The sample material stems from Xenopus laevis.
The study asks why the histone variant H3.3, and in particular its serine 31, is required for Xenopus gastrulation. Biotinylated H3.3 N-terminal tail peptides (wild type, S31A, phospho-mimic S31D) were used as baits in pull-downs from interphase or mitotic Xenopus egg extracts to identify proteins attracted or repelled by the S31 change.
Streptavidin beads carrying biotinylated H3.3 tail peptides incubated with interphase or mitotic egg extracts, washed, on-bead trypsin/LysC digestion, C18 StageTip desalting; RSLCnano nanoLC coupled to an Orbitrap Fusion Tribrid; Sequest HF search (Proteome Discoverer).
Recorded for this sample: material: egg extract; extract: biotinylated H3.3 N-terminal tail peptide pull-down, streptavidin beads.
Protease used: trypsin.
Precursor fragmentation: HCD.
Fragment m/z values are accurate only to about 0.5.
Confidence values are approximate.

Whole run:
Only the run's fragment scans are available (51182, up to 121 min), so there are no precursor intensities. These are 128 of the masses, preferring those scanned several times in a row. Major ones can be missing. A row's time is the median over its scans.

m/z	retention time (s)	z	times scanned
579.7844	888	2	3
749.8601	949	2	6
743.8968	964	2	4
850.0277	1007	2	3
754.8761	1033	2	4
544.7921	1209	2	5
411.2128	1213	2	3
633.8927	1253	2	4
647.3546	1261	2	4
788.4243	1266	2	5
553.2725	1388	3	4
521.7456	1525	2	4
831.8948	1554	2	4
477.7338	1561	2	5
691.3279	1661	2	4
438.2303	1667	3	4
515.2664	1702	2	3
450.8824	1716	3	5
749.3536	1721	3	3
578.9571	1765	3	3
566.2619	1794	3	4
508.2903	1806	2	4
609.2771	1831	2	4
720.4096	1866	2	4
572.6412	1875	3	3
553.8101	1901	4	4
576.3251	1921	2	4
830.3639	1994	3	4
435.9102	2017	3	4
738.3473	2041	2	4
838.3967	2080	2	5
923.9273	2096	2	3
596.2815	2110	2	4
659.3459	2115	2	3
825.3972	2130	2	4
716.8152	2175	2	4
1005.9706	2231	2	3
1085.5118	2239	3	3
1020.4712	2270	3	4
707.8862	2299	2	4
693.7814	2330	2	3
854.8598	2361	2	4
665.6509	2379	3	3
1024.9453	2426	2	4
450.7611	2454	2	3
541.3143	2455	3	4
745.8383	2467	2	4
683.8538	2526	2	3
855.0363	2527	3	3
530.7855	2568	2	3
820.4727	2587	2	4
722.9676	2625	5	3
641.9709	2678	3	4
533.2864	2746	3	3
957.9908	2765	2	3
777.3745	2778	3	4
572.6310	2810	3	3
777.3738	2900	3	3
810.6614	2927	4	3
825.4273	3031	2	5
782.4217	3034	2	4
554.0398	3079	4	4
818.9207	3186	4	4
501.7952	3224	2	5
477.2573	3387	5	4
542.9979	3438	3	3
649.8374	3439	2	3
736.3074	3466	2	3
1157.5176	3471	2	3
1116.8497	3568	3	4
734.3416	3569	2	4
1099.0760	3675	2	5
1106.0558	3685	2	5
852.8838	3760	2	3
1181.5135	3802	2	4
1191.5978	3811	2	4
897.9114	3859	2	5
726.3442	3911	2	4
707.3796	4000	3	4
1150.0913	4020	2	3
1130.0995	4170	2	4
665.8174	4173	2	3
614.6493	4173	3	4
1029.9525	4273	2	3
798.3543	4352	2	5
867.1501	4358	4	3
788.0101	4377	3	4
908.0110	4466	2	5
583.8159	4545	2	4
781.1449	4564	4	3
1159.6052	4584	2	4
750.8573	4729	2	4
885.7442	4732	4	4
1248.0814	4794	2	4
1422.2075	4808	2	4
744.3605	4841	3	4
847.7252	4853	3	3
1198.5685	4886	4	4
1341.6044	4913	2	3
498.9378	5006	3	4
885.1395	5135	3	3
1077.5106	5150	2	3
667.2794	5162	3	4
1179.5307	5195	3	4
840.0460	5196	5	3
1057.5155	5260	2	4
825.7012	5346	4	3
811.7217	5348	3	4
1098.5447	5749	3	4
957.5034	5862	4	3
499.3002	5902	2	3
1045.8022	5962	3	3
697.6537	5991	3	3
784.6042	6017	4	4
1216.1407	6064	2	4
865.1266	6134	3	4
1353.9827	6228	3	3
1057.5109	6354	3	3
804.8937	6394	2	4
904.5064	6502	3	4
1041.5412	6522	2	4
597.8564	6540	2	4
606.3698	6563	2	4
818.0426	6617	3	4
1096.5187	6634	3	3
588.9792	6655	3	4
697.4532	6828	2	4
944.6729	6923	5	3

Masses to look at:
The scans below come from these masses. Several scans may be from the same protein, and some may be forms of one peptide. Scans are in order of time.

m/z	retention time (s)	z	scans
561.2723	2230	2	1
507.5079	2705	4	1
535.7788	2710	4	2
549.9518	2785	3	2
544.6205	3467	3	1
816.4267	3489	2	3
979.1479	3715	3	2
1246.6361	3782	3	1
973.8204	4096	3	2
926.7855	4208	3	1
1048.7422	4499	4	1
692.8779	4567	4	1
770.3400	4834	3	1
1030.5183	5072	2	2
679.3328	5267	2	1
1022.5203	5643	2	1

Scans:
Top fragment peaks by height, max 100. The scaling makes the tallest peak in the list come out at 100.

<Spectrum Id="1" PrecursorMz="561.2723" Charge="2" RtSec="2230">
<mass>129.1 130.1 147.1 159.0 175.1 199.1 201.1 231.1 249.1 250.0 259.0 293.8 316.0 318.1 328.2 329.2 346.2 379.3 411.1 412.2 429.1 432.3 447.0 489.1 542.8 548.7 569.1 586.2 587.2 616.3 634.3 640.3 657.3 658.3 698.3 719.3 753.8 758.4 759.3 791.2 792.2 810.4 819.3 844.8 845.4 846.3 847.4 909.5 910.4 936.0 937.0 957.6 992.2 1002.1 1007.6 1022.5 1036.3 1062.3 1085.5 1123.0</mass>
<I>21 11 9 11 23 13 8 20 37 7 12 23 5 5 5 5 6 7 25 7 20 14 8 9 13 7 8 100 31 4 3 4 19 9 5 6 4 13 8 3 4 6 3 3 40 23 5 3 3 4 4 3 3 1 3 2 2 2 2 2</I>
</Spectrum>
Leading candidate: EFSTAPGAWR, very high
Source protein: UBA domain-containing protein (XELAEV_18042931mg, A0A974H6G5)
Assignments: 586.2 = y5, 845.4 = y8, 249.1 = a2, 587.2 = y5 13C, 175.1 = y1, 846.3 = y8 13C, 293.8 = y5(2+), 657.3 = y6, 432.3 = y3, 758.4 = y7, 259.0 = b2-H2O, 159.0 = immonium W, 489.1 = y4, 658.3 = y6 13C, 759.3 = y7 13C, 569.1 = y5-NH3, 447.0 = b4-H2O, 346.2 = b3-H2O, 640.3 = y6-NH3, 616.3 = b6-NH3

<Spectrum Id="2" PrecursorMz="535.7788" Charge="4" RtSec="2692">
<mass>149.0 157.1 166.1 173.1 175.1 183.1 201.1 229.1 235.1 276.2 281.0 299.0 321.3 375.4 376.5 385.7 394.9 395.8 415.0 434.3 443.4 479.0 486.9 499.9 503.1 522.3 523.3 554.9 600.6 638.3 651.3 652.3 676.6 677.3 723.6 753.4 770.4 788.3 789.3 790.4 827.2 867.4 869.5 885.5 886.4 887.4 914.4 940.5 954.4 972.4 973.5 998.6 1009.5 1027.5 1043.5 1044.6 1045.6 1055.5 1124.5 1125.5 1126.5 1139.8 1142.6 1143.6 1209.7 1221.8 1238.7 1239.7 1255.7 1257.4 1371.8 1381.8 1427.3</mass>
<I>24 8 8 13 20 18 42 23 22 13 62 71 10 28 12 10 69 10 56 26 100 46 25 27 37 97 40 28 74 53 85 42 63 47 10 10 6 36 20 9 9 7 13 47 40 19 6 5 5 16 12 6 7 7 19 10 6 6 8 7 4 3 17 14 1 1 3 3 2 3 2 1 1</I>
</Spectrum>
Leading candidate: LDLHRDFTVASPHEFVTR, very high
Source protein: acetyl-CoA carboxylase (LOC108715603, A0A1L8HZX3)
Assignments: 443.4 = y7(2+), 522.3 = y4, 651.3 = y5, 600.6 = y15(3+), 394.9 = y6(2+), 676.6 = y17(3+) or b12(2+), 638.3 = y16(3+), 885.5 = y7, 652.3 = y5 13C, 201.1 = a2, 523.3 = y4 13C, 788.3 = y6, 554.9 = y14(3+), 375.4 = y3, 499.9 = b8(2+), 486.9 = y8(2+), 229.1 = b2, 175.1 = y1, 789.3 = y6 13C, 1043.5 = y9, 1142.6 = y10, 972.4 = y8, 1143.6 = y10 13C, 276.2 = y2, 869.5 = a7, 973.5 = y8 13C, 1044.6 = y9 13C, 753.4 = y13(2+), 1124.5 = y10-H2O, 157.1 = y1-H2O, 867.4 = y7-H2O, 998.6 = b8, 770.4 = y6-H2O, 954.4 = y8-H2O, 1255.7 = b11

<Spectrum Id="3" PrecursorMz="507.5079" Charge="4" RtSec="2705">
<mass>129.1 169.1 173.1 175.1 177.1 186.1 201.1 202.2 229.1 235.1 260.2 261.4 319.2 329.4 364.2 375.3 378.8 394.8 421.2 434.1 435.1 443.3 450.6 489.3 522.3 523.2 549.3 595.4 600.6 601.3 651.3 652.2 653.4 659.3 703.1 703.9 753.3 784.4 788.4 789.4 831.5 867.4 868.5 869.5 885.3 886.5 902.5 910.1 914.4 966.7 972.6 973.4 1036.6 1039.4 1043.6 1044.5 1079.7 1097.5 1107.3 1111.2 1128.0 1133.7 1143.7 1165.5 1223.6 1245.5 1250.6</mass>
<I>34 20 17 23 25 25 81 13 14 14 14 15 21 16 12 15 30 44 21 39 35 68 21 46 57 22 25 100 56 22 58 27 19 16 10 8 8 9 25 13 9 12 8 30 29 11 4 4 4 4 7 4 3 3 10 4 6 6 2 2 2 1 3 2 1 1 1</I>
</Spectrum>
Relative to scan 2, this peptide measures about 113.08 Da lighter. Shared peaks include that scan's y1, y3, y5, y6, y6(2+), y8, y9 and y15(3+).
Leading candidate: DLHRDFTVASPHEFVTR, very high
Source protein: acetyl-CoA carboxylase (LOC108715603, A0A1L8HZX3)
Assignments: 201.1 = a2, 443.3 = b7(2+) or y7(2+), 651.3 = y5, 522.3 = y4 or y9(2+), 600.6 = y15(3+), 394.8 = y6(2+), 885.3 = b7 or y7, 652.2 = y5 13C, 788.4 = y6, 175.1 = y1, 319.2 = b5(2+), 375.3 = y3, 229.1 = b2, 789.4 = y6 13C, 1043.6 = y9, 831.5 = y14(2+), 784.4 = b6, 753.3 = y13(2+) or b13(2+), 972.6 = y8, 973.4 = y8 13C, 1044.5 = y9 13C

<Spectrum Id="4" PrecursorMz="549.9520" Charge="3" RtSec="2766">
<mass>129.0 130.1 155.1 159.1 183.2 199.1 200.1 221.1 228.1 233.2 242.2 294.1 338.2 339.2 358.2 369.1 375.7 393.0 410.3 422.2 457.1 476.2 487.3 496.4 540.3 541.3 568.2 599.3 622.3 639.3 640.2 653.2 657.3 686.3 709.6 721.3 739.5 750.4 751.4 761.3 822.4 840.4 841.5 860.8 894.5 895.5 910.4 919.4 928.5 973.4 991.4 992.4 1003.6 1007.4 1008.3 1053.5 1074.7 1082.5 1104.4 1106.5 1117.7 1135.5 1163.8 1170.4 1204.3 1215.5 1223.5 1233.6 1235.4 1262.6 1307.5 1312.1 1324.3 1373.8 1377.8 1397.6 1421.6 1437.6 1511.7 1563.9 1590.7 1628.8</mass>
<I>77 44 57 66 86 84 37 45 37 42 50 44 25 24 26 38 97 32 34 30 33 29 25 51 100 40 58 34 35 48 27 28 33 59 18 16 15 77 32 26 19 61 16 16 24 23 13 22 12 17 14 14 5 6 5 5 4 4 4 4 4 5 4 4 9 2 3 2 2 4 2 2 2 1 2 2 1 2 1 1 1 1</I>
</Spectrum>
Leading candidate: QVQTEAPGSPIFVM(ox)K, very high
Source protein: acetyl-CoA carboxylase (LOC108715603, A0A1L8HZX3)
Assignments: 540.3 = y4, 375.7 = y6(2+), 750.4 = y6, 129.0 = y1-H2O, 496.4 = y9(2+), 639.3 = b6-H2O, 294.1 = y2, 541.3 = y4 13C, 228.1 = b2, 657.3 = b6, 457.1 = b4, 393.0 = y3, 653.2 = y5, 487.3 = y9-H2O(2+), 338.2 = b3-H2O, 894.5 = y8, 973.4 = y9-H2O, 991.4 = y9

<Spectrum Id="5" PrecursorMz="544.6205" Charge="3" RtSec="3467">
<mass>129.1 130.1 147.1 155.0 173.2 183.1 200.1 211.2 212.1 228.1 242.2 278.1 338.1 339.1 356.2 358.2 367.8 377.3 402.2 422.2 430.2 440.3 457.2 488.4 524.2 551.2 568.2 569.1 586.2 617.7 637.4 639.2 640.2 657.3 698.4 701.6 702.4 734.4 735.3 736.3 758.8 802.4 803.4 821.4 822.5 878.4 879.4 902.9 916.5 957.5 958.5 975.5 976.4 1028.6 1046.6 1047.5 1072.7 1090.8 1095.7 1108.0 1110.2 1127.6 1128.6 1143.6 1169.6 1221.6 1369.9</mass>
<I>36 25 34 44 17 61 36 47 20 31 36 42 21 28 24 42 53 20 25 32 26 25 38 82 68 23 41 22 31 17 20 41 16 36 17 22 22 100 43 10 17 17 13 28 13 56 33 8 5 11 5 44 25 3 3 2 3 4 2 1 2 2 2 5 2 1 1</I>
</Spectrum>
Compared with scan 4, this peptide measures about 15.99 Da lighter. Shared peaks include that scan's b2, b4 and b6. Moved by the same mass: scan 4's y2 to 278.1, y3 to 377.3, y4 to 524.2, y5 to 637.4, y6 to 734.4.
Leading candidate: QVQTEAPGSPIFVMK, very high
Source protein: acetyl-CoA carboxylase (LOC108715603, A0A1L8HZX3)
Assignments: 734.4 = y6, 488.4 = y9(2+), 524.2 = y4, 878.4 = y8, 367.8 = y6(2+), 975.5 = y9, 735.3 = y6 13C, 278.1 = y2, 568.2 = b5-H2O, 639.2 = y12(2+) or b6-H2O, 457.2 = b4, 657.3 = b6, 200.1 = a2, 129.1 = y1-H2O, 147.1 = y1, 879.4 = y8 13C, 586.2 = b5, 228.1 = b2, 339.1 = b3-NH3, 821.4 = y7, 402.2 = y7-H2O(2+), 976.4 = y9 13C, 356.2 = b3, 338.1 = b3-H2O, 377.3 = y3, 637.4 = y5, 822.5 = y7 13C, 957.5 = y9-H2O, 1028.6 = y10-H2O, 1046.6 = y10

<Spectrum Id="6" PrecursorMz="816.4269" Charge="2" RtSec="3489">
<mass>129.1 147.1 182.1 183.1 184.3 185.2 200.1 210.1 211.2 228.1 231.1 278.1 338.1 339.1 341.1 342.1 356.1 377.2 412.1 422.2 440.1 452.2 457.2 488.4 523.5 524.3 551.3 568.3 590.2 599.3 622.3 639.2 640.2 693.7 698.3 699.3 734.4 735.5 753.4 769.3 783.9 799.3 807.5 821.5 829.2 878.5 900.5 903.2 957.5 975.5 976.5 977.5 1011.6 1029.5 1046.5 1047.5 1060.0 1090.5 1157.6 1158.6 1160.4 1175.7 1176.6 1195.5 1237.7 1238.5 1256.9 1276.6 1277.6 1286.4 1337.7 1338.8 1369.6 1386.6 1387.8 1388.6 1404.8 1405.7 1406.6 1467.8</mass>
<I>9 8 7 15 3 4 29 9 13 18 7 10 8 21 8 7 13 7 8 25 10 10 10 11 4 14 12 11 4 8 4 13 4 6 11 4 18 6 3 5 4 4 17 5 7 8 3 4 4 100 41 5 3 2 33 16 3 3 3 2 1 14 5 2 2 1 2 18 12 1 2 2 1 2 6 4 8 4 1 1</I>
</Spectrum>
Same neutral mass as scan 5, at another charge and at about the same time. Recurring here: that scan's y3, y4, y6, y7, y8, y9, y9(2+) and y10.
Leading candidate: QVQTEAPGSPIFVMK, very high
Source protein: acetyl-CoA carboxylase (LOC108715603, A0A1L8HZX3)
Assignments: 975.5 = y9, 976.5 = y9 13C, 1046.5 = y10, 200.1 = a2, 339.1 = b3-NH3, 228.1 = b2, 1276.6 = y12, 734.4 = y6, 807.5 = prec-H2O(2+), 1047.5 = y10 13C, 524.3 = y4, 1175.7 = y11, 639.2 = b6-H2O, 356.1 = b3, 211.2 = b2-NH3, 1277.6 = y12 13C, 568.3 = b5-H2O, 488.4 = y9(2+), 457.2 = b4, 440.1 = b4-NH3, 278.1 = y2, 129.1 = y1-H2O, 210.1 = b2-H2O, 1404.8 = y13, 338.1 = b3-H2O, 878.5 = y8, 147.1 = y1, 377.2 = y3, 735.5 = y6 13C, 1387.8 = y13-NH3, 1176.6 = y11 13C, 821.5 = y7, 1388.6 = y13-NH3 13C, 1405.7 = y13 13C, 957.5 = y9-H2O, 1090.5 = b11-H2O, 1157.6 = y11-H2O, 1337.7 = b13-NH3, 1029.5 = y10-NH3, 1237.7 = b12-H2O, 1338.8 = b13-NH3 13C, 1467.8 = b14-H2O

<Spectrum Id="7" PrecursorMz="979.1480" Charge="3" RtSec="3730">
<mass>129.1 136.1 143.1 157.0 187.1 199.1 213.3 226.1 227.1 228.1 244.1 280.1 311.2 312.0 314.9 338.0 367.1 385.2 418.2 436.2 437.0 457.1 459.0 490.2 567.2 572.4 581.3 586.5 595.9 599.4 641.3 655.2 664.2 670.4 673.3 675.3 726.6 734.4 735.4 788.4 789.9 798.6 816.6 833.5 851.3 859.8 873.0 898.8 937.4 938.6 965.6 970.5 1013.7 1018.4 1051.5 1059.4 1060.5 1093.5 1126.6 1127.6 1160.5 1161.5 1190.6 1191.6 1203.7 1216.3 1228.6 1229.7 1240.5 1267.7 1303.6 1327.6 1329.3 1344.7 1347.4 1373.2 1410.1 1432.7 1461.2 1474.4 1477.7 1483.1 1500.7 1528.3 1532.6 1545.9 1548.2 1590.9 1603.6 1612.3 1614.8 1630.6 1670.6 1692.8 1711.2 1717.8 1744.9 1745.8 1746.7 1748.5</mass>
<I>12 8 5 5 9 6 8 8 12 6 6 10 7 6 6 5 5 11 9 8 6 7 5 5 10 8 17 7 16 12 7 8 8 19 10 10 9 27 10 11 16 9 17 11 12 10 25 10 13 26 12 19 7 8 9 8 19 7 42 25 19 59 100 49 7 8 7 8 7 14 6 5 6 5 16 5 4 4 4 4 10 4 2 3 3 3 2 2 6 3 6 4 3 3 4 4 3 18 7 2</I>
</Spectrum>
Leading candidate: RN(deam)SQTSLGSQTPSLSSLPETEPLTTM(ox)R, low / RNSQ(deam)TSLGSQTPSLSSLPETEPLTTM(ox)R, low
Source protein: acetyl-CoA carboxylase (LOC108715603, A0A1L8HZX3)
Assignments for the first candidate: 1190.6 = y10, 1161.5 = b11, 1191.6 = y10 13C, 734.4 = y6, 938.6 = y17(2+), 1060.5 = b10, 1745.8 = b17, 581.3 = b11(2+), 595.9 = y10(2+), 129.1 = a1, 788.4 = b7, 675.3 = b6, 735.4 = y6 13C, 673.3 = b13(2+), 1477.7 = y13, 664.2 = b13-H2O(2+), 1746.7 = b17 13C, 1240.5 = b12-H2O, 1093.5 = y9, 1614.8 = b16-H2O, 1303.6 = y11, 1327.6 = b13-H2O, 157.0 = y1-H2O, 1590.9 = y14

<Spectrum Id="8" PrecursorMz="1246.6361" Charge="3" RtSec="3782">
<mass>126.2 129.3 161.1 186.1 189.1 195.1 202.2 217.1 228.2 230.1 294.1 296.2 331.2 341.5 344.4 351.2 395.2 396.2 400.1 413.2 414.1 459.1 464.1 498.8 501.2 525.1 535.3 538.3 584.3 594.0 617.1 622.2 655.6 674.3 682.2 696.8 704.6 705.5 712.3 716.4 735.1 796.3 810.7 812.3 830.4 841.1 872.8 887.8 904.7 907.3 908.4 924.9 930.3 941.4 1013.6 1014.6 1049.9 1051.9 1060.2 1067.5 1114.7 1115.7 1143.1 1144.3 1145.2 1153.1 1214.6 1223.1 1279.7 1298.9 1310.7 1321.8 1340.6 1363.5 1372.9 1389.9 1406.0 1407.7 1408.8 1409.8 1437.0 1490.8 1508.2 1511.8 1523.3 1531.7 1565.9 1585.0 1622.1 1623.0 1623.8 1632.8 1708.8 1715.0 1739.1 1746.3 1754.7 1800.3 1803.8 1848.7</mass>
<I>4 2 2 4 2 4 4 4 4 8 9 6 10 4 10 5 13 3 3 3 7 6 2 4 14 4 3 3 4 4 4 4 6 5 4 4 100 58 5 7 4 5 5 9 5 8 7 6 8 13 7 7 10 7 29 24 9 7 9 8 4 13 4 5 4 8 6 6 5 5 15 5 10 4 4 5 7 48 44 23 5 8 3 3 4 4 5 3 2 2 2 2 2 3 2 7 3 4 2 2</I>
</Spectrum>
Leading candidate: TQTGANTSGQIQETNSGVNLDTLPPVTPSLSKPEQK, high
Source protein: acetyl-CoA carboxylase (LOC108715603, A0A1L8HZX3)
Assignments: 704.6 = y13(2+), 1407.7 = y13, 1408.8 = y13 13C, 1013.6 = y9, 1310.7 = y12, 501.2 = y4, 331.2 = b3, 1340.6 = y25(2+), 1049.9 = b21-H2O(2+) or y30-H2O(3+), 812.3 = y7-NH3, 230.1 = b2, 716.4 = y6, 459.1 = b5, 1214.6 = b24(2+), 674.3 = b7, 1114.7 = y10, 1531.7 = b15, 202.2 = a2, 1511.8 = b30(2+)

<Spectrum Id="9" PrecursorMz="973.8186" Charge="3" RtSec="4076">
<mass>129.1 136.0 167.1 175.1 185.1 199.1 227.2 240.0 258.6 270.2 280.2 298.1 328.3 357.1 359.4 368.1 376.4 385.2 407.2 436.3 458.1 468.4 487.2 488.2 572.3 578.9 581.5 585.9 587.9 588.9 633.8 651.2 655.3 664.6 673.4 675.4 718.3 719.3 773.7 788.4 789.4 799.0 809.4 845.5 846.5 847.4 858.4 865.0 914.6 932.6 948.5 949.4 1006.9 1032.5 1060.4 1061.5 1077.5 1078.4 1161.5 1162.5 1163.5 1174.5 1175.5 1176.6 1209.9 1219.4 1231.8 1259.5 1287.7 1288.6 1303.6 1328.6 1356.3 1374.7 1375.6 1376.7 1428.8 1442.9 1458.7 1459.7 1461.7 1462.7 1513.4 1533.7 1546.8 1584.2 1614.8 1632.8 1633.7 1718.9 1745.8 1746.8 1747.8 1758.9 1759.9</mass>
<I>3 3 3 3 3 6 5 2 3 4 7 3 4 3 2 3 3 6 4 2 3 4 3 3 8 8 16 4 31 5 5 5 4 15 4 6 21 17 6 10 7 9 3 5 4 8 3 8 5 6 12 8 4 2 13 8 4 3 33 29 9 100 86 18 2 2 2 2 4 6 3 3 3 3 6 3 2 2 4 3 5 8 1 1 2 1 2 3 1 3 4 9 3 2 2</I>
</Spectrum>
Leading candidate: RN(deam)SQTSLGSQTPSLSSLPETEPLTTMR, low / RNSQ(deam)TSLGSQTPSLSSLPETEPLTTMR, low
Source protein: acetyl-CoA carboxylase (LOC108715603, A0A1L8HZX3)
Assignments for the first candidate: 1174.5 = y10, 1175.5 = y10 13C, 1161.5 = b11, 587.9 = y10(2+), 1162.5 = b11 13C, 718.3 = y6, 581.5 = b11(2+), 664.6 = b13-H2O(2+) or b13-NH3(2+), 1060.4 = b10, 948.5 = y8, 788.4 = b7, 572.3 = b11-H2O(2+), 949.4 = y8 13C, 847.4 = y7, 1061.5 = b10 13C, 675.4 = b6, 1461.7 = y13, 845.5 = b8, 1287.7 = y11, 673.4 = b13(2+), 1077.5 = y9, 407.2 = y3, 1745.8 = b17, 1458.7 = b14, 129.1 = a1, 1078.4 = y9 13C, 175.1 = y1, 1374.7 = y12, 1328.6 = b13-NH3, 1632.8 = b16, 487.2 = b4, 1459.7 = b14 13C, 1758.9 = y16, 1032.5 = a10, 1759.9 = y16 13C, 1614.8 = b16-H2O, 1633.7 = b16 13C

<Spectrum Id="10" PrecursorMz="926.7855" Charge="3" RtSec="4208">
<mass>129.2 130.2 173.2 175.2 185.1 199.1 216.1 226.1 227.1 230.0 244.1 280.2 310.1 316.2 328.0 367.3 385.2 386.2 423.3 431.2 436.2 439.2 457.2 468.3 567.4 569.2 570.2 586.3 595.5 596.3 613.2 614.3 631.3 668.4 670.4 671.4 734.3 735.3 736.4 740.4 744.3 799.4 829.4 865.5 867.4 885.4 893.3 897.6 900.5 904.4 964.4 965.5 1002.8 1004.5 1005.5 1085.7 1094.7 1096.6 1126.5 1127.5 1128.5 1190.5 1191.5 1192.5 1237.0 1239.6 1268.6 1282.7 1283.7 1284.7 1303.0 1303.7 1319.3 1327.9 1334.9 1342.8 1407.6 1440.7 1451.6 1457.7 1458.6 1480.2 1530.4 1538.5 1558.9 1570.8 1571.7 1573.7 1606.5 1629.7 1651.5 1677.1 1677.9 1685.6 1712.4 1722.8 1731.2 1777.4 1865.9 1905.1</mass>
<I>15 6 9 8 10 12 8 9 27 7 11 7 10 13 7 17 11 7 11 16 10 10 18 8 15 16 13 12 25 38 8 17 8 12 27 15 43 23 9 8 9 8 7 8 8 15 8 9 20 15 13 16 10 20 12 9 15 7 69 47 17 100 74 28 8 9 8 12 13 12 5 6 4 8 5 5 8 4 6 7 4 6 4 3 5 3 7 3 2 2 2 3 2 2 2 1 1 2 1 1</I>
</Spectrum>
Leading candidate: NSQTSLGSQTPSLSSLPETEPLTTM(ox)R, high
Source protein: acetyl-CoA carboxylase (LOC108715603, A0A1L8HZX3)
Assignments: 1190.5 = y10, 1191.5 = y10 13C, 734.3 = y6, 596.3 = y10(2+), 670.4 = b7-H2O, 735.3 = y6 13C, 1004.5 = b10, 614.3 = b6-NH3, 431.2 = b4, 885.4 = b9-H2O, 671.4 = b7-H2O 13C, 1283.7 = b13-H2O, 964.4 = y8, 1005.5 = b10 13C, 1284.7 = b13-H2O 13C, 423.3 = y3, 185.1 = b2-NH3, 1002.8 = y18(2+), 631.3 = b6, 613.2 = b6-H2O, 175.2 = y1, 1457.7 = b15-H2O, 1571.7 = b16-NH3, 1303.7 = y11, 1458.6 = b15-H2O 13C, 1573.7 = y14-NH3, 1570.8 = b16-H2O, 1677.9 = y15

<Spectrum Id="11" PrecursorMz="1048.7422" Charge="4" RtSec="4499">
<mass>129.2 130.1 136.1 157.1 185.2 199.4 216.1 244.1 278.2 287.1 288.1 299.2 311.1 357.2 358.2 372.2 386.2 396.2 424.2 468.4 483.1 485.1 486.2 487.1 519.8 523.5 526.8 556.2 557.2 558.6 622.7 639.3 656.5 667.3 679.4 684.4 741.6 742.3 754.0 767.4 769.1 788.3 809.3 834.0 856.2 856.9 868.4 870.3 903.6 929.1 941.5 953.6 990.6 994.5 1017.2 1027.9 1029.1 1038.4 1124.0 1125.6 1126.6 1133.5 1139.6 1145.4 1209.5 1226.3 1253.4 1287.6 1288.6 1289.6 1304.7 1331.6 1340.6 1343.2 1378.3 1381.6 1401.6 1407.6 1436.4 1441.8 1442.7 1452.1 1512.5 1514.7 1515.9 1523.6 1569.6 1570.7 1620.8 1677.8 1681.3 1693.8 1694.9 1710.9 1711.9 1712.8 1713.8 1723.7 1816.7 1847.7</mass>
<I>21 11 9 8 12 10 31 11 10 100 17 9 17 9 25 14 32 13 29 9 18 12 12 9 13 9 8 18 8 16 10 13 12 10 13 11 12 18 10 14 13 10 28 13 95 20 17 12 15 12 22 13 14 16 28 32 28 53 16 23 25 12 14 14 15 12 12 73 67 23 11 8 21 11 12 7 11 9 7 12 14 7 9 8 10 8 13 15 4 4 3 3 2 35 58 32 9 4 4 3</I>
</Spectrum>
Leading candidate: TAQALAQLAAQHSQSDTTSNPSWDLGATSQSPSLGQYDMK, high
Source protein: a variant or close relative of UBA domain-containing protein (XELAEV_18042931mg, A0A974H6G5)
Assignments: 1038.4 = y9, 1125.6 = y10, 941.5 = y8, 1340.6 = y12, 556.2 = y4, 868.4 = b9, 1570.7 = y15 13C, 372.2 = b4, 1569.6 = y15, 519.8 = y9(2+), 1441.8 = y13, 1378.3 = y26-H2O(2+), 684.4 = b7 or y5, 754.0 = b15(2+), 278.2 = y2, 667.3 = y5-NH3 or b7-NH3, 136.1 = immonium Y, 1331.6 = b26-H2O(2+), 557.2 = y4 13C

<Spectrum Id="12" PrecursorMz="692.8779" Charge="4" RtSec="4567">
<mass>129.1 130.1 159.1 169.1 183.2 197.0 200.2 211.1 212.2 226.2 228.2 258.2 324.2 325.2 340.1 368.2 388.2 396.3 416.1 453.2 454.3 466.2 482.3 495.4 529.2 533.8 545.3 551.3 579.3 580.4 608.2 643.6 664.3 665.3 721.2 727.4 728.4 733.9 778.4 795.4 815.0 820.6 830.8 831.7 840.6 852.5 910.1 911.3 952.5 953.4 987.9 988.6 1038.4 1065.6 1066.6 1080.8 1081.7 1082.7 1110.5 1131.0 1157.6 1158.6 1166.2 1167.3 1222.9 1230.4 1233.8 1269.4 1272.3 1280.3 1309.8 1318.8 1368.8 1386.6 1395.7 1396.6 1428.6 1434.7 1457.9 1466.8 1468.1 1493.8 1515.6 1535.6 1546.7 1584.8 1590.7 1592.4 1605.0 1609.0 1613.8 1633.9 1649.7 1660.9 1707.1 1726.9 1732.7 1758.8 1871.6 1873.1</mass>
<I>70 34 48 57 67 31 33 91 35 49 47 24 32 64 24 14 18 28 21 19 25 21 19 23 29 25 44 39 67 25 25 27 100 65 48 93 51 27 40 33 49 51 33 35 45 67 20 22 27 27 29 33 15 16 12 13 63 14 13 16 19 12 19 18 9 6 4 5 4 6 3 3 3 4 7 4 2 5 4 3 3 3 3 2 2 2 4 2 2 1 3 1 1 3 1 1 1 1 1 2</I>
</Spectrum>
Leading candidate: IPVQAVWAGWGHASENPKLPELLQK, very high
Source protein: acetyl-CoA carboxylase (LOC108715603, A0A1L8HZX3)
Assignments: 727.4 = y6, 211.1 = b2, 129.1 = y1-H2O, 183.2 = a2, 852.5 = b16(2+), 728.4 = y6 13C, 820.6 = y22(3+), 721.2 = y19(3+), 159.1 = immonium W, 840.6 = y7, 830.8 = y15(2+), 795.4 = b15(2+), 987.9 = y18(2+), 733.9 = y13(2+), 952.5 = y17(2+), 533.8 = y9(2+), 608.2 = b6, 258.2 = y2-NH3, 466.2 = y12(3+), 1166.2 = y21(2+), 388.2 = y3, 1065.6 = y9, 1131.0 = y20(2+), 1080.8 = y19(2+), 1066.6 = y9 13C, 1395.7 = y12, 1230.4 = y22(2+), 1396.6 = y12 13C, 1660.9 = y15, 1466.8 = y13

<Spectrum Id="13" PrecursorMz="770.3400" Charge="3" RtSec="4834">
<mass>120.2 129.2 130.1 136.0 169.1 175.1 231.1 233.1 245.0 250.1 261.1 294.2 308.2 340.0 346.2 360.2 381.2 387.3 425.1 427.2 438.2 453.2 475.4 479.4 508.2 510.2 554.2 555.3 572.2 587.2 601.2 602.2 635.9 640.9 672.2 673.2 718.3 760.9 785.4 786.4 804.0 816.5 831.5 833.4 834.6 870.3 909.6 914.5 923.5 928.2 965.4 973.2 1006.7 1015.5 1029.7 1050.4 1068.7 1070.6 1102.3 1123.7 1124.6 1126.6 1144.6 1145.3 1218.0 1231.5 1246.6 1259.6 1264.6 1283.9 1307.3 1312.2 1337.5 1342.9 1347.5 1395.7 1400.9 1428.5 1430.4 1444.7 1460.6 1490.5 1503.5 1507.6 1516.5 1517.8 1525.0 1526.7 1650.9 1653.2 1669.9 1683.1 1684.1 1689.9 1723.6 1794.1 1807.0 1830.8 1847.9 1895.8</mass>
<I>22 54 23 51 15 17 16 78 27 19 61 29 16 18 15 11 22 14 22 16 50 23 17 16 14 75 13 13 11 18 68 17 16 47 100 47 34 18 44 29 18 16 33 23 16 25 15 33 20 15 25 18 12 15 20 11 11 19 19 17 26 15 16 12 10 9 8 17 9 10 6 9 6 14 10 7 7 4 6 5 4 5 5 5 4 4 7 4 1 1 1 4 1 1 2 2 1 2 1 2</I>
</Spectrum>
Leading candidate: FILGSSEDNSDDDELAYGSFK, very high
Source protein: acetyl-CoA carboxylase (LOC108715603, A0A1L8HZX3)
Assignments: 672.2 = y6, 233.1 = a2, 601.2 = y5, 261.1 = b2, 129.2 = y1-H2O, 136.0 = immonium Y, 438.2 = y4, 673.2 = y6 13C, 640.9 = b12(2+), 785.4 = y7, 914.5 = y8, 294.2 = y2, 965.4 = b18(2+), 381.2 = y3, 425.1 = b8(2+), 587.2 = b6-H2O, 602.2 = y5 13C, 1259.6 = y11, 1144.6 = y10, 346.2 = a3, 1050.4 = b10, 1395.7 = b13, 1507.6 = b14-NH3, 1460.6 = y13

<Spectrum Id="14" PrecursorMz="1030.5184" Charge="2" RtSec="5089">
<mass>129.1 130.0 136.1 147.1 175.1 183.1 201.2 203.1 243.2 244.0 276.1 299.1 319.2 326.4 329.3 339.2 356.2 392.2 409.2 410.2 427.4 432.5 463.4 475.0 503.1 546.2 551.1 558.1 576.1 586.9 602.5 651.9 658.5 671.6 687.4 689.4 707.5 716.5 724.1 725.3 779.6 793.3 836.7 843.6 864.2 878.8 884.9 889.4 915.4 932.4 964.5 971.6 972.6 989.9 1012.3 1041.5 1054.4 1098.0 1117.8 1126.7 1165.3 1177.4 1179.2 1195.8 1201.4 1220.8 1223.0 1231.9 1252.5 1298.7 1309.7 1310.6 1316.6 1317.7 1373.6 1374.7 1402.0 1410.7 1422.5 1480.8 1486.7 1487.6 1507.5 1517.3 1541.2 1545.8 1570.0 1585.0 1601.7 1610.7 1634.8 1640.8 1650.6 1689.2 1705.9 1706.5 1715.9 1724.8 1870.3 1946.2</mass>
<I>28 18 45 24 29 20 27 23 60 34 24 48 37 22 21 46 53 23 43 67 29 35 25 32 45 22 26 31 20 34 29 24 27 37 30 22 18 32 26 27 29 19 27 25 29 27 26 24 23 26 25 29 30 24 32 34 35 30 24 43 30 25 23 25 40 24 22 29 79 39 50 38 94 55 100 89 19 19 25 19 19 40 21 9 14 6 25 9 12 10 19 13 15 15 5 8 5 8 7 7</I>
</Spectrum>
Leading candidate: QNIAFLGPPSQAM(ox)WALGDK, very high
Source protein: acetyl-CoA carboxylase (LOC108715603, A0A1L8HZX3)
Assignments: 1373.6 = y13, 1316.6 = y12, 1374.7 = y13 13C, 410.2 = b4-NH3, 243.2 = b2, 1317.7 = y12 13C, 356.2 = b3, 339.2 = b3-NH3, 503.1 = y5, 409.2 = b4-H2O, 319.2 = y3, 432.5 = y4, 687.4 = b6, 427.4 = b4, 129.1 = y1-H2O, 147.1 = y1, 889.4 = y8-H2O, 689.4 = y6, 546.2 = a5, 1486.7 = y14, 1610.7 = b15-H2O, 1724.8 = b16-NH3

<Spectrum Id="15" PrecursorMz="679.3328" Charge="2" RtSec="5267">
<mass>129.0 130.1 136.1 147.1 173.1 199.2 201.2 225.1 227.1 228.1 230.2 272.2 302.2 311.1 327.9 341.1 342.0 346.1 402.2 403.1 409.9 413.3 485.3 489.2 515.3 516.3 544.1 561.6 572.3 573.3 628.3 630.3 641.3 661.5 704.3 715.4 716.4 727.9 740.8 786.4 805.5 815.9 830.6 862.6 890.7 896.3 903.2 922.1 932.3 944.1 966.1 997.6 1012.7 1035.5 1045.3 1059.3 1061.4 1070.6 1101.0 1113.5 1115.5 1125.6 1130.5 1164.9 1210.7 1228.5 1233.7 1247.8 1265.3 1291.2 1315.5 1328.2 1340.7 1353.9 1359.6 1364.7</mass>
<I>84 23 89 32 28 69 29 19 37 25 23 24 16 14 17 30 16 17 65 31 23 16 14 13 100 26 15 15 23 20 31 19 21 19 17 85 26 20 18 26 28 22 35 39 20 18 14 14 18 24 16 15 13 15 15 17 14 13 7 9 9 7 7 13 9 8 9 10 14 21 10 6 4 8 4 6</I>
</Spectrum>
Leading candidate: no reliable match

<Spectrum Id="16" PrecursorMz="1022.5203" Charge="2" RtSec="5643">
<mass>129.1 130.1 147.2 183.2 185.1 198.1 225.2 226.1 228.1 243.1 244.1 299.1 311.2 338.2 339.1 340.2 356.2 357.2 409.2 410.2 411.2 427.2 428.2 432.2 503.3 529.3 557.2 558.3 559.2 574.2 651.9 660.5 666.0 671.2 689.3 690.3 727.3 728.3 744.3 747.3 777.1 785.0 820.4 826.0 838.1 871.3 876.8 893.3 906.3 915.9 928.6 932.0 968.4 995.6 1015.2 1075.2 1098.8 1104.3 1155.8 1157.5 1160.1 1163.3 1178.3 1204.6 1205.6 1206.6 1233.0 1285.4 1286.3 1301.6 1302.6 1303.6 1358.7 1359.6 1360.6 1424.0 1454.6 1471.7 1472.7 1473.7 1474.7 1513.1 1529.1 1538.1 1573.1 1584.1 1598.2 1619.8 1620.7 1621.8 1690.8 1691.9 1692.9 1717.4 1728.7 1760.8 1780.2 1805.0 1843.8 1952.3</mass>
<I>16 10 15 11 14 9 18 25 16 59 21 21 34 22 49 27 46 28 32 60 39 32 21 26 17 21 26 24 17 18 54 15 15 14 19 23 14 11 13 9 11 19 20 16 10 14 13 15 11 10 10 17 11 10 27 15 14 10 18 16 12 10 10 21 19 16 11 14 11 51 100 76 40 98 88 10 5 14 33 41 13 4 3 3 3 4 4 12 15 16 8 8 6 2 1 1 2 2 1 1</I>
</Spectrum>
Compared with scan 14, this peptide measures about 16.00 Da lighter. Shared peaks include scan 14's b2, b3, b4, y1, y4, y5 and y6.
Leading candidate: QNIAFLGPPSQAMWALGDK, very high
Source protein: acetyl-CoA carboxylase (LOC108715603, A0A1L8HZX3)
Assignments: 410.2 = b4-NH3, 243.1 = b2, 339.1 = b3-NH3, 356.2 = b3, 427.2 = b4, 409.2 = b4-H2O, 557.2 = b5-NH3, 432.2 = y4, 226.1 = b2-NH3, 338.2 = b3-H2O, 820.4 = y7, 689.3 = y6, 225.2 = b2-H2O, 574.2 = b5, 503.3 = y5, 129.1 = y1-H2O, 147.2 = y1, 727.3 = b7-NH3, 671.2 = y6-H2O, 744.3 = b7

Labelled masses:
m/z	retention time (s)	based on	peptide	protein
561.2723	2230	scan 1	EFSTAPGAWR	UBA domain-containing protein (A0A974H6G5)
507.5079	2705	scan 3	DLHRDFTVASPHEFVTR	acetyl-CoA carboxylase (A0A1L8HZX3)
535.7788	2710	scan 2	LDLHRDFTVASPHEFVTR	acetyl-CoA carboxylase (A0A1L8HZX3)
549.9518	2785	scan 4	QVQTEAPGSPIFVM(ox)K	acetyl-CoA carboxylase (A0A1L8HZX3)
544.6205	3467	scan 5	QVQTEAPGSPIFVMK	acetyl-CoA carboxylase (A0A1L8HZX3)
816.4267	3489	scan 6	QVQTEAPGSPIFVMK	acetyl-CoA carboxylase (A0A1L8HZX3)
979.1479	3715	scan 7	RN(deam)SQTSLGSQTPSLSSLPETEPLTTM(ox)R (site uncertain)	acetyl-CoA carboxylase (A0A1L8HZX3)
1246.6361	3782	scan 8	TQTGANTSGQIQETNSGVNLDTLPPVTPSLSKPEQK	acetyl-CoA carboxylase (A0A1L8HZX3)
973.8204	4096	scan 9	RN(deam)SQTSLGSQTPSLSSLPETEPLTTMR (site uncertain)	acetyl-CoA carboxylase (A0A1L8HZX3)
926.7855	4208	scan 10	NSQTSLGSQTPSLSSLPETEPLTTM(ox)R	acetyl-CoA carboxylase (A0A1L8HZX3)
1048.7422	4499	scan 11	TAQALAQLAAQHSQSDTTSNPSWDLGATSQSPSLGQYDMK	a variant or close relative of UBA domain-containing protein (A0A974H6G5)
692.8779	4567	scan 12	IPVQAVWAGWGHASENPKLPELLQK	acetyl-CoA carboxylase (A0A1L8HZX3)
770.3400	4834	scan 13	FILGSSEDNSDDDELAYGSFK	acetyl-CoA carboxylase (A0A1L8HZX3)
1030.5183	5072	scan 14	QNIAFLGPPSQAM(ox)WALGDK	acetyl-CoA carboxylase (A0A1L8HZX3)
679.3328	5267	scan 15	not assigned	-
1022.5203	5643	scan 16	QNIAFLGPPSQAMWALGDK	acetyl-CoA carboxylase (A0A1L8HZX3)

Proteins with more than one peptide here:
- Scans 1 and 11: 2 peptides of UBA domain-containing protein (XELAEV_18042931mg, A0A974H6G5) or of its close relatives.
- Scans 2, 3, 4, 5, 6, 7, 8, 9, 10, 12, 13, 14 and 16: 9 peptides of acetyl-CoA carboxylase (LOC108715603, A0A1L8HZX3). These scans cover residues 68-103, 128-148, 152-178, 196-213, 302-345 and 439-453 of its 2426 residues.